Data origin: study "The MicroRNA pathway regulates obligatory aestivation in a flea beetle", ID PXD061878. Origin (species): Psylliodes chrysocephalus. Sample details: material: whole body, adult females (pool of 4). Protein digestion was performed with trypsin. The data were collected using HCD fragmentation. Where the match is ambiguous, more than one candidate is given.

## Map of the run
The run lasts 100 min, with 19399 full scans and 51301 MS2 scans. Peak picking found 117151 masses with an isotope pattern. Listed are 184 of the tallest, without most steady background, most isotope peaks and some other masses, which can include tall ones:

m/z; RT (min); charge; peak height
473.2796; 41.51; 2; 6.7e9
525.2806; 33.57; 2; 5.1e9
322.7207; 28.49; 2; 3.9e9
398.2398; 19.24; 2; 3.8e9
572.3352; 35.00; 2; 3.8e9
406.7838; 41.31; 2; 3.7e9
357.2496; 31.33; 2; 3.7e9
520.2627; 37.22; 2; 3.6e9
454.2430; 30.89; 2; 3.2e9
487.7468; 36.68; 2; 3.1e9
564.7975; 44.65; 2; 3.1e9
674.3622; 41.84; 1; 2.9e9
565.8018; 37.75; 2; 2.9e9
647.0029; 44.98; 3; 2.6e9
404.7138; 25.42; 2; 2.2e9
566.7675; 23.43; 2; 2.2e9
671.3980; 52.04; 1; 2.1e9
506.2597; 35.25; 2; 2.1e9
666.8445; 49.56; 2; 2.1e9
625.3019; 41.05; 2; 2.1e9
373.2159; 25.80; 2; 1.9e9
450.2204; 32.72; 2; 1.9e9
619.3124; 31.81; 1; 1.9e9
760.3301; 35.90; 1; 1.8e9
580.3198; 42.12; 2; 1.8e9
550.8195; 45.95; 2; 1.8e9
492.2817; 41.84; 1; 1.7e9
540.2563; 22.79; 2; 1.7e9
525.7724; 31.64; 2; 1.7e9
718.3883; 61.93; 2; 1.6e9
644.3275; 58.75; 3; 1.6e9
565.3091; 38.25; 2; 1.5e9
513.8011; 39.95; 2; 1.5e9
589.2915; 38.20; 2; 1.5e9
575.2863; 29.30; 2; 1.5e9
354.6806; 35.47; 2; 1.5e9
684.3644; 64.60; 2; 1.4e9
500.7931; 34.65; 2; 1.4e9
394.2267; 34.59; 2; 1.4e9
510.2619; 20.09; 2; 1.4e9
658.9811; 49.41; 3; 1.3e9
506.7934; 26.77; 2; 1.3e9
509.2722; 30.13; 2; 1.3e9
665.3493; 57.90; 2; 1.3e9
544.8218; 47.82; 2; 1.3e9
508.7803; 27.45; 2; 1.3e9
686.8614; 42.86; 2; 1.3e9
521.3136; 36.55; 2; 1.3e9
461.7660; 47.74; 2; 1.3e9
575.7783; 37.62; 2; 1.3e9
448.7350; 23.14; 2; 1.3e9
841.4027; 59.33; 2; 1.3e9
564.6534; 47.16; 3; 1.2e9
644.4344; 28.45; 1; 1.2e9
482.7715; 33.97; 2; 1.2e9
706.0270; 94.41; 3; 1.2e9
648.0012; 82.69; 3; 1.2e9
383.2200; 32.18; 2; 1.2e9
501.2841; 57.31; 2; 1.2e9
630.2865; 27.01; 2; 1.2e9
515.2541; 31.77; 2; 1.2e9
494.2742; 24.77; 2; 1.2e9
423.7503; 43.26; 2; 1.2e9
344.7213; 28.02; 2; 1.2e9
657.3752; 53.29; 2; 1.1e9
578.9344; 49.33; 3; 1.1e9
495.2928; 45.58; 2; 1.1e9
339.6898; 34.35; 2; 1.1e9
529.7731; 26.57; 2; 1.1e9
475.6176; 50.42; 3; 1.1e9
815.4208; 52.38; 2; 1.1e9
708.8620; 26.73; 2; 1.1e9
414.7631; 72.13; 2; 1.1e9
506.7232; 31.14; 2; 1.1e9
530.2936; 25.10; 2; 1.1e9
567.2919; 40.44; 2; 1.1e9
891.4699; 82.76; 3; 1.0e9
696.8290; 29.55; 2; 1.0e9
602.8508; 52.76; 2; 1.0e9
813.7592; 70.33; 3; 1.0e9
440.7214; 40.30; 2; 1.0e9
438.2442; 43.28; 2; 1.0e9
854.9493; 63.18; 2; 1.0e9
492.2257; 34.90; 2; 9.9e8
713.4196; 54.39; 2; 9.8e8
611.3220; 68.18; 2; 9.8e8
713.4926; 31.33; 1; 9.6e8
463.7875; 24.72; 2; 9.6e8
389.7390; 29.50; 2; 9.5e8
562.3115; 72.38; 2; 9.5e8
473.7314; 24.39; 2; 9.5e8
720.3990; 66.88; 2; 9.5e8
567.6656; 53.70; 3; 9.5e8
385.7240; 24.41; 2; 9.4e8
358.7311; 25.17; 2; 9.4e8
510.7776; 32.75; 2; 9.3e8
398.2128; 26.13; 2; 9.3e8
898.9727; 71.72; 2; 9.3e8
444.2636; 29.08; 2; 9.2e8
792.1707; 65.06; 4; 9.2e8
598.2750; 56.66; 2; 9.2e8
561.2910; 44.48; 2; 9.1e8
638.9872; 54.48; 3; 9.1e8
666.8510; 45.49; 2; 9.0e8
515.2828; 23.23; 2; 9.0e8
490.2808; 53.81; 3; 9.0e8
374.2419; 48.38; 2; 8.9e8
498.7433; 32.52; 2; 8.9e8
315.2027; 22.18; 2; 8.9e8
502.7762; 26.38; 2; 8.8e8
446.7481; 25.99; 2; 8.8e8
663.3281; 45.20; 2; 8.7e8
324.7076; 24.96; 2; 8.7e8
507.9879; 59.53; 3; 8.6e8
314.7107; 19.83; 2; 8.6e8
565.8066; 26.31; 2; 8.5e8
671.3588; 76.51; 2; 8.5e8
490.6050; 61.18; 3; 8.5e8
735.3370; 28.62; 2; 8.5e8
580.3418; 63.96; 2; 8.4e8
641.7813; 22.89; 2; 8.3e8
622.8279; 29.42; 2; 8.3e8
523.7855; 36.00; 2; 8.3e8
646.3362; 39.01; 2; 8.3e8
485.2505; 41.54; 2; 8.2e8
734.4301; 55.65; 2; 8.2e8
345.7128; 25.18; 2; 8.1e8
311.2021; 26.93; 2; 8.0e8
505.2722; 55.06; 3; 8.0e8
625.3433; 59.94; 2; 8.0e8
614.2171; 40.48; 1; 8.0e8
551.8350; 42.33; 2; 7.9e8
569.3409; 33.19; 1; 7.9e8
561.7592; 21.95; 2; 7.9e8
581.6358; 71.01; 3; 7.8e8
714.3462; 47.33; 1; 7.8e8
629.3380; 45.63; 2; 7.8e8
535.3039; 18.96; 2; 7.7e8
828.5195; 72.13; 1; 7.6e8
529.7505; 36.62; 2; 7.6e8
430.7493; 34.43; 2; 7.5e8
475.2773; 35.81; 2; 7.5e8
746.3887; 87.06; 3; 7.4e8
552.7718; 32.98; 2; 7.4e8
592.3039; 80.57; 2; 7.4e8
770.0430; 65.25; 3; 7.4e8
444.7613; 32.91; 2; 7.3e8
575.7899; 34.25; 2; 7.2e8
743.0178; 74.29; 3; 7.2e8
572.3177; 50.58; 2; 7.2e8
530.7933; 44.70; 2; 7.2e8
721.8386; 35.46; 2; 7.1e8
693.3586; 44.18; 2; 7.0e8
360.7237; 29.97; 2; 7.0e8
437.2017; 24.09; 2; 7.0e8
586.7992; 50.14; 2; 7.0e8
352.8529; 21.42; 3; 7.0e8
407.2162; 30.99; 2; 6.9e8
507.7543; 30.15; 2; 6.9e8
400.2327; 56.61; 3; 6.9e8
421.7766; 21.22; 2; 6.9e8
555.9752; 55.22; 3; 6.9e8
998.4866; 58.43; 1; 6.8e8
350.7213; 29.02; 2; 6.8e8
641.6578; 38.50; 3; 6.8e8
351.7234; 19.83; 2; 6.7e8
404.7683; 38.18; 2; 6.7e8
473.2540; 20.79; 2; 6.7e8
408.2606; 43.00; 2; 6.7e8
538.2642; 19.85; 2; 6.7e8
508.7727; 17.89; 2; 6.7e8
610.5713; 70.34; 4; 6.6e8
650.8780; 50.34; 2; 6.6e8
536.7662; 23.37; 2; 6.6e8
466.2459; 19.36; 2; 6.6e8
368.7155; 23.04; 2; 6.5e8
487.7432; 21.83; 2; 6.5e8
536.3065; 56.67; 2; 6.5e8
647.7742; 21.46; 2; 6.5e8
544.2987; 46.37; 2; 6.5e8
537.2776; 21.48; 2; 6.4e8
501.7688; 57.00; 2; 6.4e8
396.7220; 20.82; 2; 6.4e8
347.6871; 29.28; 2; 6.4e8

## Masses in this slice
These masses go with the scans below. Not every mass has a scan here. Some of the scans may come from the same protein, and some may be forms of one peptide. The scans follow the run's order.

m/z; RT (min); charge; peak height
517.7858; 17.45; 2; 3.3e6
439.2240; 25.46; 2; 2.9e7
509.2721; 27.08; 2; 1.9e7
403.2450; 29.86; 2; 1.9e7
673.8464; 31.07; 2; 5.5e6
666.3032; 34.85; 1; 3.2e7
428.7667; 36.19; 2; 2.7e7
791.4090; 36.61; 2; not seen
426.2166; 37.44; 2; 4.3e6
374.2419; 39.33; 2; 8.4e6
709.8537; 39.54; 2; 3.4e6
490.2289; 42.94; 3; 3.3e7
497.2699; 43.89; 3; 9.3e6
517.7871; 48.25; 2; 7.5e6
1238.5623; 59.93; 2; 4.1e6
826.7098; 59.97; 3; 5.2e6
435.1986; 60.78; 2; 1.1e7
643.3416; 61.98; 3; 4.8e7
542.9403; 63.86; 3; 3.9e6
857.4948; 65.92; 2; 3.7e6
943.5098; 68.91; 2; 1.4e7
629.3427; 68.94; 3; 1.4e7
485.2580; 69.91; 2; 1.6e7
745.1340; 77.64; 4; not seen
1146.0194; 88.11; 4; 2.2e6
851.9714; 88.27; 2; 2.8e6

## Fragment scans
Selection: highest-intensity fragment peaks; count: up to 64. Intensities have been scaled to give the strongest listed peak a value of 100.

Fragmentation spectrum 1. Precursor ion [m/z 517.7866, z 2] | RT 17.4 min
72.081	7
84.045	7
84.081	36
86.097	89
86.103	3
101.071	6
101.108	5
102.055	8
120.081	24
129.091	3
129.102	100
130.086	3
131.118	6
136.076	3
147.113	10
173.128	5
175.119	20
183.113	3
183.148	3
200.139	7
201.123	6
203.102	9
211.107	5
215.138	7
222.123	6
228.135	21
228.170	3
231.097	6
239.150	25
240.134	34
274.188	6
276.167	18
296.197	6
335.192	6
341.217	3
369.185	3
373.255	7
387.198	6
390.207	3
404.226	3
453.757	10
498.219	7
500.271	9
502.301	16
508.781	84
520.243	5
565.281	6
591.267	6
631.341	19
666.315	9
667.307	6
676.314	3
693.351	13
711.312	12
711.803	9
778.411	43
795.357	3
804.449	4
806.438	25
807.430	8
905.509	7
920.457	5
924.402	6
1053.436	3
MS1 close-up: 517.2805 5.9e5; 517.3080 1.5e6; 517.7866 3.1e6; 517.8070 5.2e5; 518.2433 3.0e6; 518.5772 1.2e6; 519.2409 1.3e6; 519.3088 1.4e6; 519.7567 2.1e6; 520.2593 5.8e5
Annotation: y1 +R 175.119, y2 +V 274.188, y3 +V 373.255, y4 +E 502.301, y5 +E 631.341, y6 +F 778.411, y7²⁺ +K 453.757, b3 +QKF 404.226, b2-H2O 239.150, b2-NH3 240.134, a1 101.071, precursor-H2O²⁺ 508.781, immonium V 72.081, immonium E-H2O 84.045, immonium K-NH3 84.081, immonium K 101.108, immonium E 102.055, immonium F 120.081
Candidates, best first:
1. QKFEEVVR (confidence 99%)
Protein: Uncharacterized protein (PSYICH_LOCUS12801, A0A9P0CYG8)

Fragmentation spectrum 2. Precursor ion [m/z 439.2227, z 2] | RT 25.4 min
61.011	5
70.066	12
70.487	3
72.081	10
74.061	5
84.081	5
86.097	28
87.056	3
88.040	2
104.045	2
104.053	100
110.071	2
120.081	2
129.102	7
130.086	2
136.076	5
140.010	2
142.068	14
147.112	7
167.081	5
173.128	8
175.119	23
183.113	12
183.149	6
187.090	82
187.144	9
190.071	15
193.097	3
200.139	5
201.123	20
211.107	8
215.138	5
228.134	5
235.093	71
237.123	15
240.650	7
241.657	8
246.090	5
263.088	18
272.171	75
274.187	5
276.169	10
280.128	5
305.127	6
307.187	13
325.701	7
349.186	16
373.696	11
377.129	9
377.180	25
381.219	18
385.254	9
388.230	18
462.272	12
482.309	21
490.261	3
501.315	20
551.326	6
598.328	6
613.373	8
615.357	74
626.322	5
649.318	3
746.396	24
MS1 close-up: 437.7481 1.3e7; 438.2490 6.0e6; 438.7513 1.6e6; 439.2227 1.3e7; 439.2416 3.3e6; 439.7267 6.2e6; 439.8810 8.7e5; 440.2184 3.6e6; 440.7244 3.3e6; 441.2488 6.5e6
Annotation: y1 +R 175.119, y2 +V 274.187, y3 +N 388.230, y4 +I 501.315, y5 +N 615.357, y6 +M 746.396, b2 +MM 263.088, b3 +N 377.129, y5-NH3 598.328, a2 235.093, internal-NI-CO 200.139, internal-NI 228.134, internal-MN 246.090, immonium V 72.081, immonium L/I 86.097, immonium N 87.056, immonium M 104.053
Candidates, best first:
1. MMNINVR (confidence 99%)
Protein: Ketoreductase domain-containing protein (PSYICH_LOCUS14871, A0A9P0GHW1)

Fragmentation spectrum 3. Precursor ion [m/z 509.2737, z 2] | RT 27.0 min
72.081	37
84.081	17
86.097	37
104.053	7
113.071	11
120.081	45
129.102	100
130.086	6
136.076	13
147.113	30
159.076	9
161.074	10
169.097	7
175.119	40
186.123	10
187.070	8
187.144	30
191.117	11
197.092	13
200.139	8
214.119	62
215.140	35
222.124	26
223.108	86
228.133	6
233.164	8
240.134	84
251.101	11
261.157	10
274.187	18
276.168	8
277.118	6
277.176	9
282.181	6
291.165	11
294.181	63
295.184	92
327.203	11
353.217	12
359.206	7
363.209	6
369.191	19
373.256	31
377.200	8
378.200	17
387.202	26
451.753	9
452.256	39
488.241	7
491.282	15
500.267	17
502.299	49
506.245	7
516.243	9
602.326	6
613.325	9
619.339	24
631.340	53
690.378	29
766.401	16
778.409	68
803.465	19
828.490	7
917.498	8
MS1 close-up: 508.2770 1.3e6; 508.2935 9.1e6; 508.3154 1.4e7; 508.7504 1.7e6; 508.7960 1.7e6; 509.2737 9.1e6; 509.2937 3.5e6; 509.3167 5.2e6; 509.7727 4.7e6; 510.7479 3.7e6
Against scan 1, this peptide measures about 17.03 Da lighter. Recurring here: scan 1's y1, y2, y3, y4, y5 and y6. Moved by the same mass: scan 1's b3 to 387.202.
Annotation: y1 +R 175.119, y2 +V 274.187, y3 +V 373.256, y4 +E 502.299, y5 +E 631.340, y6 +F 778.409, b2 +[Gln->pyro-Glu]-QK 240.134, b3 +F 387.202, b4 +E 516.243, y5-H2O 613.325, b2-H2O 222.124, b2-NH3 223.108, b3-H2O 369.191, a3 359.206, precursor-H2O²⁺ 500.267, internal-KF 276.168, internal-FE 277.118, immonium V 72.081, immonium K-NH3 84.081, immonium F 120.081
Candidates, best first:
1. [Gln->pyro-Glu]-QKFEEVVR (confidence 99%)
Protein: Uncharacterized protein (PSYICH_LOCUS12801, A0A9P0CYG8)

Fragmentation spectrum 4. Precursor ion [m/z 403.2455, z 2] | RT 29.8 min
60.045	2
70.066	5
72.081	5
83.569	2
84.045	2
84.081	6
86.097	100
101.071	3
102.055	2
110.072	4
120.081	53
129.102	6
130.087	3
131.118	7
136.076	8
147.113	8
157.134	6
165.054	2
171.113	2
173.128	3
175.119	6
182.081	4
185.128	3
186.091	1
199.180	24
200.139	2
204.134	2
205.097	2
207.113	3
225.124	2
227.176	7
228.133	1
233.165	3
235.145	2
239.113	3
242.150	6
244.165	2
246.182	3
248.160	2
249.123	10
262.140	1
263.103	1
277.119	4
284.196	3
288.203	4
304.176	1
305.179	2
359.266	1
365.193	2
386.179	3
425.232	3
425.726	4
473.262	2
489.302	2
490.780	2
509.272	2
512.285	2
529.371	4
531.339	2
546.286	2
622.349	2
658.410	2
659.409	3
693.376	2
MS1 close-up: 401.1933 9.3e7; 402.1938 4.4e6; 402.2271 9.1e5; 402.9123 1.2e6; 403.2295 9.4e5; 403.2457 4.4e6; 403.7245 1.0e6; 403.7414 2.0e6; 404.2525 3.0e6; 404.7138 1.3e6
Annotation: y1 +K 147.113, y2 +V 246.182, y3 +L 359.266, y5 +AV 529.371, y6 +E 658.410, b2 +FE 277.119, y1-H2O 129.102, y1-NH3 130.087, a2 249.123, internal-AV 171.113, internal-AVL 284.196, immonium V 72.081, immonium E-H2O 84.045, immonium K-NH3 84.081, immonium L/I 86.097, immonium E 102.055, immonium F 120.081
Candidates, best first:
1. FEAVLVK (confidence 98%)
Protein: Protein windbeutel (PSYICH_LOCUS12319, A0A9P0D4E4)

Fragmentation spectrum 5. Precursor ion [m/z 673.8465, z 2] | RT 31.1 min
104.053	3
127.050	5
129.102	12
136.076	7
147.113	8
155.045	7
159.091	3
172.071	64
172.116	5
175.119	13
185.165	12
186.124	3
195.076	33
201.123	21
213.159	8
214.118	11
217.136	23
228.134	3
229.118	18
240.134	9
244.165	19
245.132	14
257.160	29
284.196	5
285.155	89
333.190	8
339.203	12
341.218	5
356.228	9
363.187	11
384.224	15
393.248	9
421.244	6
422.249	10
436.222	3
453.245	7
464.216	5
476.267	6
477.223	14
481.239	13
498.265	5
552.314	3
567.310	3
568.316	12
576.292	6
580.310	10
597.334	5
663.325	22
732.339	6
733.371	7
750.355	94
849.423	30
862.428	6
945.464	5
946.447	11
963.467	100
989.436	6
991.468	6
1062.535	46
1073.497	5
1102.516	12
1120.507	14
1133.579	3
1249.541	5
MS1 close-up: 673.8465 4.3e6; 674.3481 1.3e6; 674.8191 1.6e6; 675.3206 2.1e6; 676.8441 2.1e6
Annotation: y1 +R 175.119, y4 +NGM 477.223, y5 +V 576.292, y6 +S 663.325, y7 +S 750.355, y8 +V 849.423, y9 +N 963.467, y10 +V 1062.535, b2 +GN 172.071, b3 +I 285.155, b4 +V 384.224, b5 +N 498.265, b6 +V 597.334, y7-H2O 732.339, y9-H2O 945.464, y9-NH3 946.447, b2-NH3 155.045, b5-NH3 481.239, b6-NH3 580.310, a3 257.160, a4 356.228, internal-IV-CO 185.165, internal-VN-CO 186.124, internal-IV 213.159, internal-VN 214.118, internal-NI 228.134, immonium M 104.053
Candidates, best first:
1. GNIVNVSSVNGMR (confidence 99%)
Protein: Ketoreductase domain-containing protein (PSYICH_LOCUS14871, A0A9P0GHW1)
Probable second peptide in the scan: VEEEEAWISEK (2+), giving y1 147.113, b2 229.118, y3 363.187, y4 476.267, y7 862.428, y8 991.468, y9 1120.507

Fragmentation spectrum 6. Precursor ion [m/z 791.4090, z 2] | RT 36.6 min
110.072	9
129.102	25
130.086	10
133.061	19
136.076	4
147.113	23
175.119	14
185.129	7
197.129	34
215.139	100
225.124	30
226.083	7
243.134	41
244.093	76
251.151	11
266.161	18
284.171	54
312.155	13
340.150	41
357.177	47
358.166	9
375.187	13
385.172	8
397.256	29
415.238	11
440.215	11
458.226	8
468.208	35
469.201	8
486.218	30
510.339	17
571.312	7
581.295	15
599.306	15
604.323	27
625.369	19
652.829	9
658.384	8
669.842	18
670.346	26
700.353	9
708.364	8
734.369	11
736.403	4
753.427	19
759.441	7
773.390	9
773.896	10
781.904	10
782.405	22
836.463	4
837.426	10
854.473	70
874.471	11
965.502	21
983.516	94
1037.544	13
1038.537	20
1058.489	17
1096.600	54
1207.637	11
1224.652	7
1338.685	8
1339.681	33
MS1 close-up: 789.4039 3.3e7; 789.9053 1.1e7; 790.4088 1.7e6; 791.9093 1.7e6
Annotation: y1 +K 147.113, y2 +H 284.171, y3 +L 397.256, y4 +I 510.339, y5 +D 625.369, y6 +Q 753.427, y7 +T 854.473, y8 +E 983.516, y9 +L 1096.600, y10 +Q 1224.652, y11 +D 1339.681, y11²⁺ 670.346, b2 +EI 243.134, b3 +D 358.166, b4 +Q 486.218, b5 +L 599.306, y1-H2O 129.102, y1-NH3 130.086, y2-H2O 266.161, y6-NH3 736.403, y7-H2O 836.463, y8-H2O 965.502, y10-NH3 1207.637, y10-NH3²⁺ 604.323, b2-H2O 225.124, b3-H2O 340.150, b4-H2O 468.208, b5-H2O 581.295, a2 215.139, a4 458.226, a5 571.312, precursor-H2O²⁺ 782.405, internal-DQ 244.093, internal-LH 251.151, internal-IDQ 357.177, immonium H 110.072
Candidates, best first:
1. EIDQLETQDILHK (confidence 99%)
Protein: Uncharacterized protein (PSYICH_LOCUS12801, A0A9P0CYG8)

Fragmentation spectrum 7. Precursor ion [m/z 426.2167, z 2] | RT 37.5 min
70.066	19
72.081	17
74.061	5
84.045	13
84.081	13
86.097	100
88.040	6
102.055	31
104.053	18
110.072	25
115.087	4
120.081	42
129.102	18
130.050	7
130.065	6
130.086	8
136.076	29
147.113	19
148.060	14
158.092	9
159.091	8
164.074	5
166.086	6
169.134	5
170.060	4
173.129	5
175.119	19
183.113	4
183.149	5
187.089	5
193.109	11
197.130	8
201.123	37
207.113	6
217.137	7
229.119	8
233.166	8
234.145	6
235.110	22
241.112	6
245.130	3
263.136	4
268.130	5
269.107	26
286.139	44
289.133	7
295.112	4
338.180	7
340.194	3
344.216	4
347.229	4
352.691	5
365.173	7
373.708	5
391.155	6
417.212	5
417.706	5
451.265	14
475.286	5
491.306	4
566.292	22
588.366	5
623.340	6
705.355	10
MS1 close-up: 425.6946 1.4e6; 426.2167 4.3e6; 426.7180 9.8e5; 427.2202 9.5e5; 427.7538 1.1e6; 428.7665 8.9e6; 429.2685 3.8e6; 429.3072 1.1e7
Annotation: y1 +R 175.119, y3 +YL 451.265, y4 +D 566.292, b2 +EV 229.119, b3 +G 286.139, y1-NH3 158.092, y6-NH3 705.355, y6-H2O²⁺ 352.691, b3-H2O 268.130, a1 102.055, a2 201.123, precursor-H2O²⁺ 417.212, precursor-NH3²⁺ 417.706, immonium V 72.081, immonium E-H2O 84.045, immonium L/I 86.097, immonium D 88.040, immonium Y 136.076
Candidates, best first:
1. EVGDYLR (confidence 80%)
2. something unlisted (confidence 20%)
Protein: Protein Wnt (PSYICH_LOCUS9196, A0A9P0CYK4), if the peptide is right

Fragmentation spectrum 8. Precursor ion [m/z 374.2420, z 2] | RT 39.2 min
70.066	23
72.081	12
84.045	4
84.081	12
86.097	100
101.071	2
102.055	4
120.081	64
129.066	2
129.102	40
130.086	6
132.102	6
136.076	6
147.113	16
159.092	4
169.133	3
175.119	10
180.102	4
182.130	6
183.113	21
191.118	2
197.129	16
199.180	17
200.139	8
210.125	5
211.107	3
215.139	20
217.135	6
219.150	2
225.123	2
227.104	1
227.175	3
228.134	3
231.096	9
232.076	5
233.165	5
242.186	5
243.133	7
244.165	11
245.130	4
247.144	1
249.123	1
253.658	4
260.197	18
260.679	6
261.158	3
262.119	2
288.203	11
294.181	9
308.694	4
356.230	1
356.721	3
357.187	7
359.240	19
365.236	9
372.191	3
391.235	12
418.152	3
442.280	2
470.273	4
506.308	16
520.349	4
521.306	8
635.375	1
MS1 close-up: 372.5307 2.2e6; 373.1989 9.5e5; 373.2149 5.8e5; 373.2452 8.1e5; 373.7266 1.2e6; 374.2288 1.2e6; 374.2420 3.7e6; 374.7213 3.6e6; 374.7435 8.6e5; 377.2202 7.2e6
Annotation: y1 +K 147.113, y2 +I 260.197, y4 +IF 520.349, y4²⁺ 260.679, b3 +IGG 228.134, y1-H2O 129.102, y1-NH3 130.086, y2-H2O 242.186, b3-H2O 210.125, b5-H2O 470.273, a3 200.139, precursor-H2O²⁺ 365.236, immonium K-NH3 84.081, immonium L/I 86.097, immonium F 120.081
Candidates, best first:
1. IGGIFIK (confidence 40%)
2. something unlisted (confidence 60%)
Protein: J domain-containing protein (PSYICH_LOCUS14478, A0A9P0DA17), if the peptide is right

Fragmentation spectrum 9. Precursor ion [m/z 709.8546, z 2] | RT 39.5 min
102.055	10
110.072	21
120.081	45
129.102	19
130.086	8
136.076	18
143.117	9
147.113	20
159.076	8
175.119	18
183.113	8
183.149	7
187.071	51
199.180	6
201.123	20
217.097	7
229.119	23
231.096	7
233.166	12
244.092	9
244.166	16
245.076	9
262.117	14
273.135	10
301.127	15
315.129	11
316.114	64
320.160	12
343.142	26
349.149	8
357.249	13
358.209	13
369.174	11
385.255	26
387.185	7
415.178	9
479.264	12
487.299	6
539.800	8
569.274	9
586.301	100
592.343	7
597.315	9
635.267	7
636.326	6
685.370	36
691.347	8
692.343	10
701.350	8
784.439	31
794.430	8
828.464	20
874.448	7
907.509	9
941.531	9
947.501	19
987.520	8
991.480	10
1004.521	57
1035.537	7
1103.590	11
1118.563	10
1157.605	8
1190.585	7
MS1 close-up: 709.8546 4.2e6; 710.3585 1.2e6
Annotation: y1 +R 175.119, y7 874.448, y8 +I 987.520, y9 +M 1118.563, b2 +HY 301.127, y3-NH3 415.178, a2 273.135, immonium E 102.055, immonium H 110.072, immonium Y 136.076
Candidates, best first:
1. HYMITLEVPC[Carbamidomethyl]R (confidence 45%)
2. DLADAQVEITTDK (confidence 5%)
3. something unlisted (confidence 50%)
More than one peptide fits the precursor and some of the fragments.
Protein: Mitochondrial chaperone BCS1 (PSYICH_LOCUS10539, A0A9P0D2R5), if the peptide is right
Probable second peptide in the scan: IIDHILQSDIRP (2+), giving y3 385.255, b5 592.343, y8 941.531, b9 1035.537

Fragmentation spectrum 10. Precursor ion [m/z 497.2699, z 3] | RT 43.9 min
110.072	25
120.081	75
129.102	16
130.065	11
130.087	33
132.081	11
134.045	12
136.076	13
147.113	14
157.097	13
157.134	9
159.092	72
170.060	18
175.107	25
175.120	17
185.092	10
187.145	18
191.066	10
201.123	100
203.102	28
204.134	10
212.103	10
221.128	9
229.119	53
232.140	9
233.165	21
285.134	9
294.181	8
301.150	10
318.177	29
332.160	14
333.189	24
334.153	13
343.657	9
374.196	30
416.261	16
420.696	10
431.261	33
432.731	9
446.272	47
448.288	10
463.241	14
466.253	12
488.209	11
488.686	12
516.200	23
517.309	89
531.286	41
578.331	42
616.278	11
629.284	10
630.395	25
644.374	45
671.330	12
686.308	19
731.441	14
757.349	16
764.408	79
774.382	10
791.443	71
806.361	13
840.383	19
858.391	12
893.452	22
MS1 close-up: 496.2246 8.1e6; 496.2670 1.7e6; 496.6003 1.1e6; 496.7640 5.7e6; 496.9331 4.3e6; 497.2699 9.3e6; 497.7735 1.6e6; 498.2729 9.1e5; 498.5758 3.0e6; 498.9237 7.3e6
Annotation: y1 +R 175.120, y2 +G 232.140, y3 +T 333.189, y4 +L 446.272, y5 +A 517.309, y6 +L 630.395, y7 +T 731.441, b2 +HF 285.134, b4 +AC[Carbamidomethyl] 516.200, b5 +L 629.284, b6 +G 686.308, b6²⁺ 343.657, b7 +A 757.349, b8 +T 858.391, b8-H2O 840.383, b8-H2O²⁺ 420.696, a4 488.209, immonium H 110.072, immonium F 120.081
Candidates, best first:
1. HFAC[Carbamidomethyl]LGATLALTGR selected as M+2 (confidence 90%)
Protein: Ketoreductase domain-containing protein (PSYICH_LOCUS14871, A0A9P0GHW1)

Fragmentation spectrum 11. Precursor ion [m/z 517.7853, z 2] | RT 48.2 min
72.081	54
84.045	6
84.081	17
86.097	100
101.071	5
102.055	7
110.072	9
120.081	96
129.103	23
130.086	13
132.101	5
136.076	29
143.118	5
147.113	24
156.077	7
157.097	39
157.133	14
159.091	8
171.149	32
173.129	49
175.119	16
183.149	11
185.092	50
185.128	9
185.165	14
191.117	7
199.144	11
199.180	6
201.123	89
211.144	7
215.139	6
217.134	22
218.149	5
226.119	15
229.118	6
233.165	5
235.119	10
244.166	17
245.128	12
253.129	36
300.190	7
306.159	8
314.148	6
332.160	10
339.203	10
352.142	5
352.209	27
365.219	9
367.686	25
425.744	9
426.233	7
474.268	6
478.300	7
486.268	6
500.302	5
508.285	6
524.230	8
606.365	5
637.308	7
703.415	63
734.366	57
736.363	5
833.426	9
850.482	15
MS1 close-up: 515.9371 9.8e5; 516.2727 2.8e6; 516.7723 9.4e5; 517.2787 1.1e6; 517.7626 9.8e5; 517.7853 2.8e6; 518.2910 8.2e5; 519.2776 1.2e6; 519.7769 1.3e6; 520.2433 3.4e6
Annotation: y1 +K 147.113, y2 +A 218.149, y3 +F 365.219, y4 +I 478.300, y5 +Q 606.365, y6 +P 703.415, y6²⁺ 352.209, y7 +F 850.482, y7²⁺ 425.744, y8²⁺ +P 474.268, b2 +SP 185.092, b3 +F 332.160, y1-H2O 129.103, y1-NH3 130.086, y2-NH3 201.123, b3-H2O 314.148, a2 157.097, internal-PF-CO 217.134, internal-PQ 226.119, internal-PF 245.128, internal-PQI 339.203, internal-FPQI 486.268, immonium Q-NH3 84.045, immonium K-NH3 84.081, immonium L/I 86.097, immonium Q 101.071, immonium F 120.081
Candidates, best first:
1. SPFPQIFAK (confidence 99%)
Protein: Protein misato (PSYICH_LOCUS14430, A0A9P0D4A7)

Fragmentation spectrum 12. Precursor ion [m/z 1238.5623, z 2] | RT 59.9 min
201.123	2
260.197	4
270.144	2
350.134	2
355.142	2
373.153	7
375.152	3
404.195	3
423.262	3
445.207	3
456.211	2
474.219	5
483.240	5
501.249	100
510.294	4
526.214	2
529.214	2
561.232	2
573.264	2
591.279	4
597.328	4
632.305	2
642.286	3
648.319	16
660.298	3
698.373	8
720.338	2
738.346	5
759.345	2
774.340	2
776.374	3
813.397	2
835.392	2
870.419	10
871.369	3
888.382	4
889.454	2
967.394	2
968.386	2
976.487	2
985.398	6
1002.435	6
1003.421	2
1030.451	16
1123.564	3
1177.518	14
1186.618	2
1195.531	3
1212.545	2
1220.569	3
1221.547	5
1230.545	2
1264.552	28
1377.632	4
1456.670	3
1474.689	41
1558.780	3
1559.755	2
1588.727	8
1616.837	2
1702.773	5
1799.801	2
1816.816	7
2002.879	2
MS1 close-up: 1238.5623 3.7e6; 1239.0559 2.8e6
Annotation: y2 +IK 260.197, y3 +Y 423.262, y4 +S 510.294, y5 +S 597.328, y6 +T 698.373, y7 +D 813.397, y8 +G 870.419, y9 +C[Carbamidomethyl] 1030.451, y10 +F 1177.518, y11 +S 1264.552, y12 +I 1377.632, y13 +P 1474.689, y14 +N 1588.727, y15 +N 1702.773, y16 +N 1816.816, y17 +W 2002.879, b2 +VT 201.123, b5 +SAD 474.219, b6 +W 660.298, b7 +N 774.340, b8 +N 888.382, b9 +N 1002.435, y13-H2O 1456.670, y16-NH3 1799.801, b3-H2O 270.144, b5-H2O 456.211, b6-H2O 642.286, b9-NH3 985.398, b11-NH3 1195.531, a6 632.305, internal-ADW 373.153, internal-TSAD 375.152, internal-WNNN 529.214
Candidates, best first:
1. VTSADWNNNPISFC[Carbamidomethyl]GDTSSYIK (confidence 99%)
Protein: Uncharacterized protein (PSYICH_LOCUS12801, A0A9P0CYG8)

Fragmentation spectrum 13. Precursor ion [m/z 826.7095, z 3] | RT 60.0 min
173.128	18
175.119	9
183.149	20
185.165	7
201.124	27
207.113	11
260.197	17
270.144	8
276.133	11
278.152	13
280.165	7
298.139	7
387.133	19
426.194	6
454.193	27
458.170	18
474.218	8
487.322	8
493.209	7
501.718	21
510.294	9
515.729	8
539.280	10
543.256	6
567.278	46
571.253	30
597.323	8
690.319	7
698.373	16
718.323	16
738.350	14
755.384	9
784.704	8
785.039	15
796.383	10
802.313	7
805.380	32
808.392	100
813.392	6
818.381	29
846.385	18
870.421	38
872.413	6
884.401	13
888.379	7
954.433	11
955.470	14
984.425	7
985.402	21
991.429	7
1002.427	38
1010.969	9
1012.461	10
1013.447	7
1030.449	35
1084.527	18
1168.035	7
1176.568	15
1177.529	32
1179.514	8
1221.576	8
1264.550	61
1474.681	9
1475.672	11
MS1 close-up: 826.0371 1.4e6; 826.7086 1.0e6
Annotation: y2 +IK 260.197, y4 +SY 510.294, y5 +S 597.323, y6 +T 698.373, y7 +D 813.392, y8 +G 870.421, y9 +C[Carbamidomethyl] 1030.449, y9²⁺ 515.729, y10 +F 1177.529, y11 +S 1264.550, y13 +PI 1474.681, b2 +VT 201.124, b5 +SAD 474.218, b8 +WNN 888.379, b9 +N 1002.427, y7-NH3 796.383, b3-H2O 270.144, b9-H2O 984.425, b9-NH3 985.402, a2 173.128, y13 M+1 1475.672
Candidates, best first:
1. VTSADWNNNPISFC[Carbamidomethyl]GDTSSYIK selected as M+2 (confidence 99%)
Protein: Uncharacterized protein (PSYICH_LOCUS12801, A0A9P0CYG8)

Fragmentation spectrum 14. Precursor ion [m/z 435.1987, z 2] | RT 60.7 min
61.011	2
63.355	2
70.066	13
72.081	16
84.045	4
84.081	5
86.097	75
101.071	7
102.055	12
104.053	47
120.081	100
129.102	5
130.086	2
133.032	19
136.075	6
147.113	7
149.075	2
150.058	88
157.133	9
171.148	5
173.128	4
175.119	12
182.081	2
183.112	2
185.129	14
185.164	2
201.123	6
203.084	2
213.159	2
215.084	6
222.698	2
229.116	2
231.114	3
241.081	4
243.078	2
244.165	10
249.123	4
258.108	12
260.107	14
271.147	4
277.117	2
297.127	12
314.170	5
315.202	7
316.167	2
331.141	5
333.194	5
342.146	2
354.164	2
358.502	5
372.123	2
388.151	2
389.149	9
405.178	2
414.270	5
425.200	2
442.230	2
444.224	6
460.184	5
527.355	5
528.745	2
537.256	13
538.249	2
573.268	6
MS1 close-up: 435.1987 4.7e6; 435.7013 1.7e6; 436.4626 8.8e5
Annotation: nothing assigned
Candidates, best first: not identified

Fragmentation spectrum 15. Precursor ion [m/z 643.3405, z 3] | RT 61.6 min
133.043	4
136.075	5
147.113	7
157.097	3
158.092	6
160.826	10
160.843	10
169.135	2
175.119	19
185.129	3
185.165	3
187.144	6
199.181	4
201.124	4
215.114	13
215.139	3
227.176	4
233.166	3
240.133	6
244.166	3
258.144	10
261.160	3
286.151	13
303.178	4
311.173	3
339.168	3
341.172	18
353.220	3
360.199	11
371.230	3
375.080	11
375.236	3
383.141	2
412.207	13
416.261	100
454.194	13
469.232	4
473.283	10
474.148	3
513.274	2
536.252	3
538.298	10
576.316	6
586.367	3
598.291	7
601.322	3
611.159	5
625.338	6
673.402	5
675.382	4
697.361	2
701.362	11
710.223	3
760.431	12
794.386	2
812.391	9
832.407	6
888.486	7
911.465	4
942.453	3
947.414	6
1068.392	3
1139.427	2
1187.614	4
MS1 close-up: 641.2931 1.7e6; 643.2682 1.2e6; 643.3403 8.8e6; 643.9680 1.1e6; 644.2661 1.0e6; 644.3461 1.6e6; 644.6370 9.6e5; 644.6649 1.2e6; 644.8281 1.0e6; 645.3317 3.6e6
Annotation: nothing assigned
Candidates, best first: none found

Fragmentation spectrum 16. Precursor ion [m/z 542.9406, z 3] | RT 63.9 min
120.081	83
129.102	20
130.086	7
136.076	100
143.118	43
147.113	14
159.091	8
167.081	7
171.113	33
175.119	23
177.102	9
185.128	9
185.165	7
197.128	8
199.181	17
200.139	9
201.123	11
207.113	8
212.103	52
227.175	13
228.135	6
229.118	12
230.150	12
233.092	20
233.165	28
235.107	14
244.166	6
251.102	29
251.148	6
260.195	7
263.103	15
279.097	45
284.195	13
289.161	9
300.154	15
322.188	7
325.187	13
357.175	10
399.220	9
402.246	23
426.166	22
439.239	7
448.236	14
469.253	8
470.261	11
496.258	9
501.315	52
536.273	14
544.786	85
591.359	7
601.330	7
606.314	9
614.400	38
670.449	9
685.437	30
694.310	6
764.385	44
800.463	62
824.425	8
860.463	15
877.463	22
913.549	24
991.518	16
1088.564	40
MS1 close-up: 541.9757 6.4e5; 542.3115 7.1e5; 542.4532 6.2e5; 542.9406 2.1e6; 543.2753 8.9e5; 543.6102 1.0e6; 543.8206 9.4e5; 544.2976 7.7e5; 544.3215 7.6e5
Annotation: y1 +R 175.119, y2 +F 322.188, y3 +F 469.253, y4 +H 606.314, y6 +GT 764.385, y7 +I 877.463, y7²⁺ 439.239, y8 +N 991.518, y8²⁺ 496.258, y9 +P 1088.564, y9²⁺ 544.786, y10²⁺ +I 601.330, b2 +YD 279.097, b3 +F 426.166, y9-NH3²⁺ 536.273, a2 251.102, internal-IG-CO 143.118, internal-IG 171.113, internal-NI-CO 200.139, internal-PN 212.103, internal-NI 228.135, internal-DF-CO 235.107, internal-DF 263.103, internal-IPN 325.187, immonium F 120.081, immonium Y 136.076
Candidates, best first:
1. YDFIPNIGTHFFR (confidence 99%)
Protein: Mitochondrial chaperone BCS1 (PSYICH_LOCUS10539, A0A9P0D2R5)

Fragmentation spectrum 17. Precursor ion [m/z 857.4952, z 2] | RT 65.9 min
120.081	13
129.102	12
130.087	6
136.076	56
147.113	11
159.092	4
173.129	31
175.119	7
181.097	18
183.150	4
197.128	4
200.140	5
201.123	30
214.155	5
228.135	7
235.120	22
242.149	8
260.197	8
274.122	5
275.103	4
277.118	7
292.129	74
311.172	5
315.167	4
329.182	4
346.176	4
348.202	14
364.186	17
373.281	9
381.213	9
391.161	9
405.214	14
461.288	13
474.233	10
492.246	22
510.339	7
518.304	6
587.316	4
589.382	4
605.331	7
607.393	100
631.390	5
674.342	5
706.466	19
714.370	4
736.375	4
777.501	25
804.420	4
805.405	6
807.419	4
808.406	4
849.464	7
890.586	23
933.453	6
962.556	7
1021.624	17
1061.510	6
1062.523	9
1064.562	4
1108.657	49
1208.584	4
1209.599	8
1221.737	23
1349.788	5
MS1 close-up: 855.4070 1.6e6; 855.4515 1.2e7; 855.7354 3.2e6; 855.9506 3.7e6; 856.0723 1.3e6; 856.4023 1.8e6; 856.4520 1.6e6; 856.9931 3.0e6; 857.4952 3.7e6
Annotation: y1 +K 147.113, y2 +I 260.197, y3 +L 373.281, y4 +H 510.339, y5 +P 607.393, y6 +V 706.466, y7 +A 777.501, y8 +L 890.586, y9 +M 1021.624, y10 +S 1108.657, y11 +L 1221.737, y12 +Q 1349.788, b2 +SI 201.123, b3 +Y 364.186, b4 +Q 492.246, b5 +L 605.331, y1-H2O 129.102, y1-NH3 130.087, b3-H2O 346.176, b4-H2O 474.233, b5-H2O 587.316, a2 173.129, internal-VP 197.128, internal-QL-CO 214.155, internal-PH 235.120, internal-QL 242.149, internal-YQ 292.129, internal-QLS-H2O 311.172, internal-QLS 329.182, internal-PHL 348.202, internal-IYQ 405.214, internal-PHLI 461.288, immonium Y 136.076
Candidates, best first:
1. SIYQLSMLAVPHLIK selected as M+1 (confidence 99%)
Protein: Ketoreductase domain-containing protein (PSYICH_LOCUS14871, A0A9P0GHW1)

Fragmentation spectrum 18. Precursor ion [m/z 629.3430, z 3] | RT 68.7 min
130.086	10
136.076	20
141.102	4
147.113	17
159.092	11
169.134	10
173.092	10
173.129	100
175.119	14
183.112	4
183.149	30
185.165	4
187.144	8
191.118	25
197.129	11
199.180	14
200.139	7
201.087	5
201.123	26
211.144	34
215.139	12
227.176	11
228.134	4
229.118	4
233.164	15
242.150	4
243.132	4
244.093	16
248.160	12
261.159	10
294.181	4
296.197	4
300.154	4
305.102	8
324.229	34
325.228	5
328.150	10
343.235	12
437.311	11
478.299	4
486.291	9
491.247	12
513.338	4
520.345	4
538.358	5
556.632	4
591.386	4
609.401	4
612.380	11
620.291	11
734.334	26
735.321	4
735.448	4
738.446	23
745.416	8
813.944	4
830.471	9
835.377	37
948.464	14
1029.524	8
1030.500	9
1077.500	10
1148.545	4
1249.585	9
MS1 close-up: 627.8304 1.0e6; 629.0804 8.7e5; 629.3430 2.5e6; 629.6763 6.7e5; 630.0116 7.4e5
Annotation: y1 +K 147.113, y2 +T 248.160, y4 +NE 491.247, y5 +E 620.291, y6 +N 734.334, y7 +T 835.377, y8 +L 948.464, y9 +E 1077.500, y10 +A 1148.545, y11 +T 1249.585, b2 +SI 201.123, y1-NH3 130.086, b2-H2O 183.112, a2 173.129, internal-IPL 324.229, internal-IPLL 437.311, internal-PLLLT 538.358, internal-PLLLTA 609.401
Candidates, best first:
1. SIPLLLTAELTNENETK (confidence 99%)
Protein: Ketoreductase domain-containing protein (PSYICH_LOCUS14871, A0A9P0GHW1)

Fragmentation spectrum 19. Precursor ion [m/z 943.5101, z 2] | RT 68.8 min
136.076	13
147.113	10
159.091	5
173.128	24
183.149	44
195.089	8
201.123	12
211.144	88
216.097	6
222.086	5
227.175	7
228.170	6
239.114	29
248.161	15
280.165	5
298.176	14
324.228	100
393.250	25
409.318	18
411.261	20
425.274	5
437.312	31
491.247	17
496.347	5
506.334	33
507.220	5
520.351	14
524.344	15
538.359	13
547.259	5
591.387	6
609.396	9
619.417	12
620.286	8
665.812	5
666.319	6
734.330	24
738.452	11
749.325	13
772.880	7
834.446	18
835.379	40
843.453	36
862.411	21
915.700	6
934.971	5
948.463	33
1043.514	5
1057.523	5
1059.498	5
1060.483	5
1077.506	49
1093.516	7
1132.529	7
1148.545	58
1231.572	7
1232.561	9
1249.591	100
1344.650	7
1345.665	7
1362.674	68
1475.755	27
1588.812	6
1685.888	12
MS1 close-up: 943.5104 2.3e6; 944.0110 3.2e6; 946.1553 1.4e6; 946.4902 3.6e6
Same neutral mass as scan 18, at another charge and at about the same time. Shared peaks include scan 18's y4, y5, y6, y7, y8, y9, y10 and y11.
Annotation: y1 +K 147.113, y2 +T 248.161, y4 +NE 491.247, y5 +E 620.286, y6 +N 734.330, y7 +T 835.379, y8 +L 948.463, y9 +E 1077.506, y10 +A 1148.545, y11 +T 1249.591, y12 +L 1362.674, y13 +L 1475.755, y15 +PL 1685.888, y15²⁺ 843.453, b2 +SI 201.123, b3 +P 298.176, b4 +L 411.261, b5 +L 524.344, y9-H2O 1059.498, y9-NH3 1060.483, y11-H2O 1231.572, y11-NH3 1232.561, y15-H2O²⁺ 834.446, b3-H2O 280.165, b4-H2O 393.250, b5-H2O 506.334, b6-H2O 619.417, a2 173.128, a5 496.347, internal-IP-CO 183.149, internal-IP 211.144, internal-TN 216.097, internal-LL 227.175, internal-IPL 324.228, internal-IPLL 437.312, internal-PLLLT 538.359, internal-PLLLTA 609.396
Candidates, best first:
1. SIPLLLTAELTNENETK (confidence 99%)
Protein: Ketoreductase domain-containing protein (PSYICH_LOCUS14871, A0A9P0GHW1)

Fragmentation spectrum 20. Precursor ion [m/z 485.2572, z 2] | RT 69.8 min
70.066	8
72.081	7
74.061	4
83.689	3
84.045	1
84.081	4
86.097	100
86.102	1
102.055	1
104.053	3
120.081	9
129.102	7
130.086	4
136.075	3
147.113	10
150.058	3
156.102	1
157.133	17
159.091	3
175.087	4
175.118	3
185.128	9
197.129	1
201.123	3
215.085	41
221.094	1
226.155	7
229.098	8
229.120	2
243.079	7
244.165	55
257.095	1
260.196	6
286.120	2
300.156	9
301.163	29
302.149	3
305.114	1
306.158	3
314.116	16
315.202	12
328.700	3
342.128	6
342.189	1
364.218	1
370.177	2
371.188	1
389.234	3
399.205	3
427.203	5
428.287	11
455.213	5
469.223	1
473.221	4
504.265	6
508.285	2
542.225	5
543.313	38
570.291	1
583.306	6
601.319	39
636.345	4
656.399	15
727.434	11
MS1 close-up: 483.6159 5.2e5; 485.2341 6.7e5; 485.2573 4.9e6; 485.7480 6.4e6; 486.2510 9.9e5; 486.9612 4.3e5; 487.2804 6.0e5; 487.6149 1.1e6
Annotation: y1 +K 147.113, y2 +P 244.165, y3 +A 315.202, y4 +L 428.287, y5 +D 543.313, y6 +L 656.399, y6²⁺ 328.700, y7 +A 727.434, y7²⁺ 364.218, b2 +C[Pyro-carbamidomethyl]V 243.079, b3 +A 314.116, b4 +L 427.203, b5 +D 542.225, y1-H2O 129.102, y1-NH3 130.086, y2-H2O 226.155, a2 215.085, a3 286.120, a4 399.205, internal-AL-CO 157.133, internal-AL 185.128, internal-LD-CO 201.123, internal-LD 229.120, internal-ALD 300.156, immonium P 70.066, immonium V 72.081, immonium K-NH3 84.081, immonium L/I 86.097
Candidates, best first:
1. C[Pyro-carbamidomethyl]VALDLAPK (confidence 75%)
2. something unlisted (confidence 25%)
Protein: Ketoreductase domain-containing protein (PSYICH_LOCUS14871, A0A9P0GHW1), if the peptide is right

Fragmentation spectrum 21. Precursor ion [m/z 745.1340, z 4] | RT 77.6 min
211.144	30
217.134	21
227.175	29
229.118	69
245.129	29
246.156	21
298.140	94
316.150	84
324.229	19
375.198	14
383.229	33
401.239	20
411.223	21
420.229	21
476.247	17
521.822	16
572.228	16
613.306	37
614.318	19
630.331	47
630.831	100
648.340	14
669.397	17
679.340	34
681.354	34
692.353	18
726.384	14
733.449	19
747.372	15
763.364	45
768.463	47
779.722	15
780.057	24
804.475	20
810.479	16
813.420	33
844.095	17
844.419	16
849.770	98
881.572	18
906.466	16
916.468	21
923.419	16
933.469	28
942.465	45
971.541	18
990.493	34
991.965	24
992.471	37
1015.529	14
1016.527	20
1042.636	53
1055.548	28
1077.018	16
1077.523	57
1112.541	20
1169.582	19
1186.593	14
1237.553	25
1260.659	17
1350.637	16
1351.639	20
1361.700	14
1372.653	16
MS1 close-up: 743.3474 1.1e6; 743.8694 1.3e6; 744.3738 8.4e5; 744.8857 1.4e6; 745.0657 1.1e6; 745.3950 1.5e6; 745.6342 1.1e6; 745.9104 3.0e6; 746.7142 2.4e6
Annotation: y2 +AR 246.156, y3 +E 375.198, y4 +T 476.247, y5 +H 613.306, y6 +L 726.384, y7 +S 813.420, y8 +E 942.465, y9 +L 1055.548, y10 +M 1186.593, y12 +GE 1372.653, y18²⁺ 991.965, y20²⁺ +GL 1077.018, y21²⁺ +A 1112.541, y22³⁺ +L 779.722, y24³⁺ +PL 849.770, y26³⁺ +SI 916.468, b2 +ID 229.118, b3 +S 316.150, b3-H2O 298.140, b4-H2O 411.223, internal-IPL 324.229, y22³⁺ M+1 780.057, y18²⁺ M+1 992.471, y20²⁺ M+1 1077.523
Candidates, best first:
1. IDSIPLLAGLHSGSEIGEMLESLHTEAR selected as M+2 (confidence 99%)
Protein: Protein misato (PSYICH_LOCUS14430, A0A9P0D4A7)

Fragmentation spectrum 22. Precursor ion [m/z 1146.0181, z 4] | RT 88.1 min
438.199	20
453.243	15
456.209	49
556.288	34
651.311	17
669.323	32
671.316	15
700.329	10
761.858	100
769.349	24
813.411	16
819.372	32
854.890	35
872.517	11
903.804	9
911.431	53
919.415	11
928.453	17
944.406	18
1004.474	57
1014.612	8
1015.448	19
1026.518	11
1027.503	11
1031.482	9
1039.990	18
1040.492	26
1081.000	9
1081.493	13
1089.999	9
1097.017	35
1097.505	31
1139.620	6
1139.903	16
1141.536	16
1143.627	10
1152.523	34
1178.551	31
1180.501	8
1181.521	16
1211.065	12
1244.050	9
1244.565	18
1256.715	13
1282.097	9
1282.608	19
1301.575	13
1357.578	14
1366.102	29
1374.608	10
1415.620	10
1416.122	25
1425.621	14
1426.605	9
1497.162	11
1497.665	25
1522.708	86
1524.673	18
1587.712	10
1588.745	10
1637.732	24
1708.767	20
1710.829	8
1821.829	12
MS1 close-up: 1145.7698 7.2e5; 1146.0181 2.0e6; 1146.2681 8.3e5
Annotation: nothing assigned
Candidates, best first: no peptide assigned

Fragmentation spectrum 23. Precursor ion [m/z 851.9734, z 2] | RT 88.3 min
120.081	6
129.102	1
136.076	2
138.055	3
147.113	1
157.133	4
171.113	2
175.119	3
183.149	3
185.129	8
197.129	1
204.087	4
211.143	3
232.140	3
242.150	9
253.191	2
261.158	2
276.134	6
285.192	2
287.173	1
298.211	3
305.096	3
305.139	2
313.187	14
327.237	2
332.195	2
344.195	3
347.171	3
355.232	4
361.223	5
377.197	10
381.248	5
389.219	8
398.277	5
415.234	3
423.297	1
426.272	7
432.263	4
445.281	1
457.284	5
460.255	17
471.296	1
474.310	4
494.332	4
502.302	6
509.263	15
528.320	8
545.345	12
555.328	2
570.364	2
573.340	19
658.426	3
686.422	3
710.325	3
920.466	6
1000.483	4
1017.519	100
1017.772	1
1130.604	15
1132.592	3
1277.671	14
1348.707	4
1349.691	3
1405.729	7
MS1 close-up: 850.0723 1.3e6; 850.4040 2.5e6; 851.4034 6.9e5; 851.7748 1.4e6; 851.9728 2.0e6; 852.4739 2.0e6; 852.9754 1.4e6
Annotation: y1 +R 175.119, y3 +AM 377.197, y6 +FAD 710.325, y8 +PI 920.466, y9 +P 1017.519, y9²⁺ 509.263, y10 +L 1130.604, y11 +F 1277.671, y12 +A 1348.707, y13 +G 1405.729, b2 +LA 185.129, b3 +L 298.211, b4 +G 355.232, b5 +A 426.272, b6 +F 573.340, b7 +L 686.422, y9-NH3 1000.483, b6-H2O 555.328, a2 157.133, a4 327.237, a5 398.277, a6 545.345, a7 658.426, internal-LG 171.113, internal-LP-CO 183.149, internal-LP 211.143, internal-ALG 242.150, internal-FL 261.158, internal-GAF 276.134, internal-ALGA 313.187, internal-AFL 332.195, internal-LGAF 389.219, immonium F 120.081
Candidates, best first:
1. LALGAFLPPIFADAMR (confidence 99%)
Protein: J domain-containing protein (PSYICH_LOCUS14478, A0A9P0DA17)

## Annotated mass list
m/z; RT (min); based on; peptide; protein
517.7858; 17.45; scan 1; QKFEEVVR; Uncharacterized protein (A0A9P0CYG8)
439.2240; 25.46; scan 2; MMNINVR; Ketoreductase domain-containing protein (A0A9P0GHW1)
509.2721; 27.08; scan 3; [Gln->pyro-Glu]-QKFEEVVR; Uncharacterized protein (A0A9P0CYG8)
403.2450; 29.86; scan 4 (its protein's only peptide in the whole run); FEAVLVK; Protein windbeutel (A0A9P0D4E4) (rests on one peptide)
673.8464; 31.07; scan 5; GNIVNVSSVNGMR; Ketoreductase domain-containing protein (A0A9P0GHW1)
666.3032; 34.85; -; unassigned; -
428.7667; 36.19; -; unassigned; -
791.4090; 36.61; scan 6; EIDQLETQDILHK; Uncharacterized protein (A0A9P0CYG8)
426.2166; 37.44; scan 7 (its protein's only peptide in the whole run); EVGDYLR (uncertain); Protein Wnt (A0A9P0CYK4), if the peptide is right (rests on one peptide)
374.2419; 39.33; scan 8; IGGIFIK (only a guess); J domain-containing protein (A0A9P0DA17), if the peptide is right
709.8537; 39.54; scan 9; HYMITLEVPC[Carbamidomethyl]R (only a guess); Mitochondrial chaperone BCS1 (A0A9P0D2R5), if the peptide is right
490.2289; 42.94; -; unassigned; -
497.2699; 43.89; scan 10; HFAC[Carbamidomethyl]LGATLALTGR selected as M+2; Ketoreductase domain-containing protein (A0A9P0GHW1)
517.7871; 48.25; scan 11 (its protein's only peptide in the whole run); SPFPQIFAK; Protein misato (A0A9P0D4A7) (rests on one peptide)
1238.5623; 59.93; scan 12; VTSADWNNNPISFC[Carbamidomethyl]GDTSSYIK; Uncharacterized protein (A0A9P0CYG8)
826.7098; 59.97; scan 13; VTSADWNNNPISFC[Carbamidomethyl]GDTSSYIK selected as M+2; Uncharacterized protein (A0A9P0CYG8)
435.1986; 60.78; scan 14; unassigned; -
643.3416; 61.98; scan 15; unassigned; -
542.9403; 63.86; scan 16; YDFIPNIGTHFFR; Mitochondrial chaperone BCS1 (A0A9P0D2R5)
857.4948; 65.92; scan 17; SIYQLSMLAVPHLIK selected as M+1; Ketoreductase domain-containing protein (A0A9P0GHW1)
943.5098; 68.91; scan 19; SIPLLLTAELTNENETK; Ketoreductase domain-containing protein (A0A9P0GHW1)
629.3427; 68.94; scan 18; SIPLLLTAELTNENETK; Ketoreductase domain-containing protein (A0A9P0GHW1)
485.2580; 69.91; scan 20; C[Pyro-carbamidomethyl]VALDLAPK (uncertain); Ketoreductase domain-containing protein (A0A9P0GHW1), if the peptide is right
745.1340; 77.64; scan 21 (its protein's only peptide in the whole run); IDSIPLLAGLHSGSEIGEMLESLHTEAR selected as M+2; Protein misato (A0A9P0D4A7) (rests on one peptide)
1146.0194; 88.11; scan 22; unassigned; -
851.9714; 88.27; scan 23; LALGAFLPPIFADAMR; J domain-containing protein (A0A9P0DA17)

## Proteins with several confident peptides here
- Scans 1, 3, 6, 12 and 13: 3 peptides of Uncharacterized protein (PSYICH_LOCUS12801, A0A9P0CYG8). These scans cover residues 51-71 and 105-126 of its 149 residues.
- Scans 2, 5, 10, 17, 18 and 19: 5 peptides of Ketoreductase domain-containing protein (PSYICH_LOCUS14871, A0A9P0GHW1). These scans cover residues 24-37, 53-69, 108-129 and 132-144 of its 254 residues. Scan 20 may belong here too.
- Scans 11 and 21: 2 peptides of Protein misato (PSYICH_LOCUS14430, A0A9P0D4A7). These scans cover residues 459-467 and 486-513 of its 553 residues.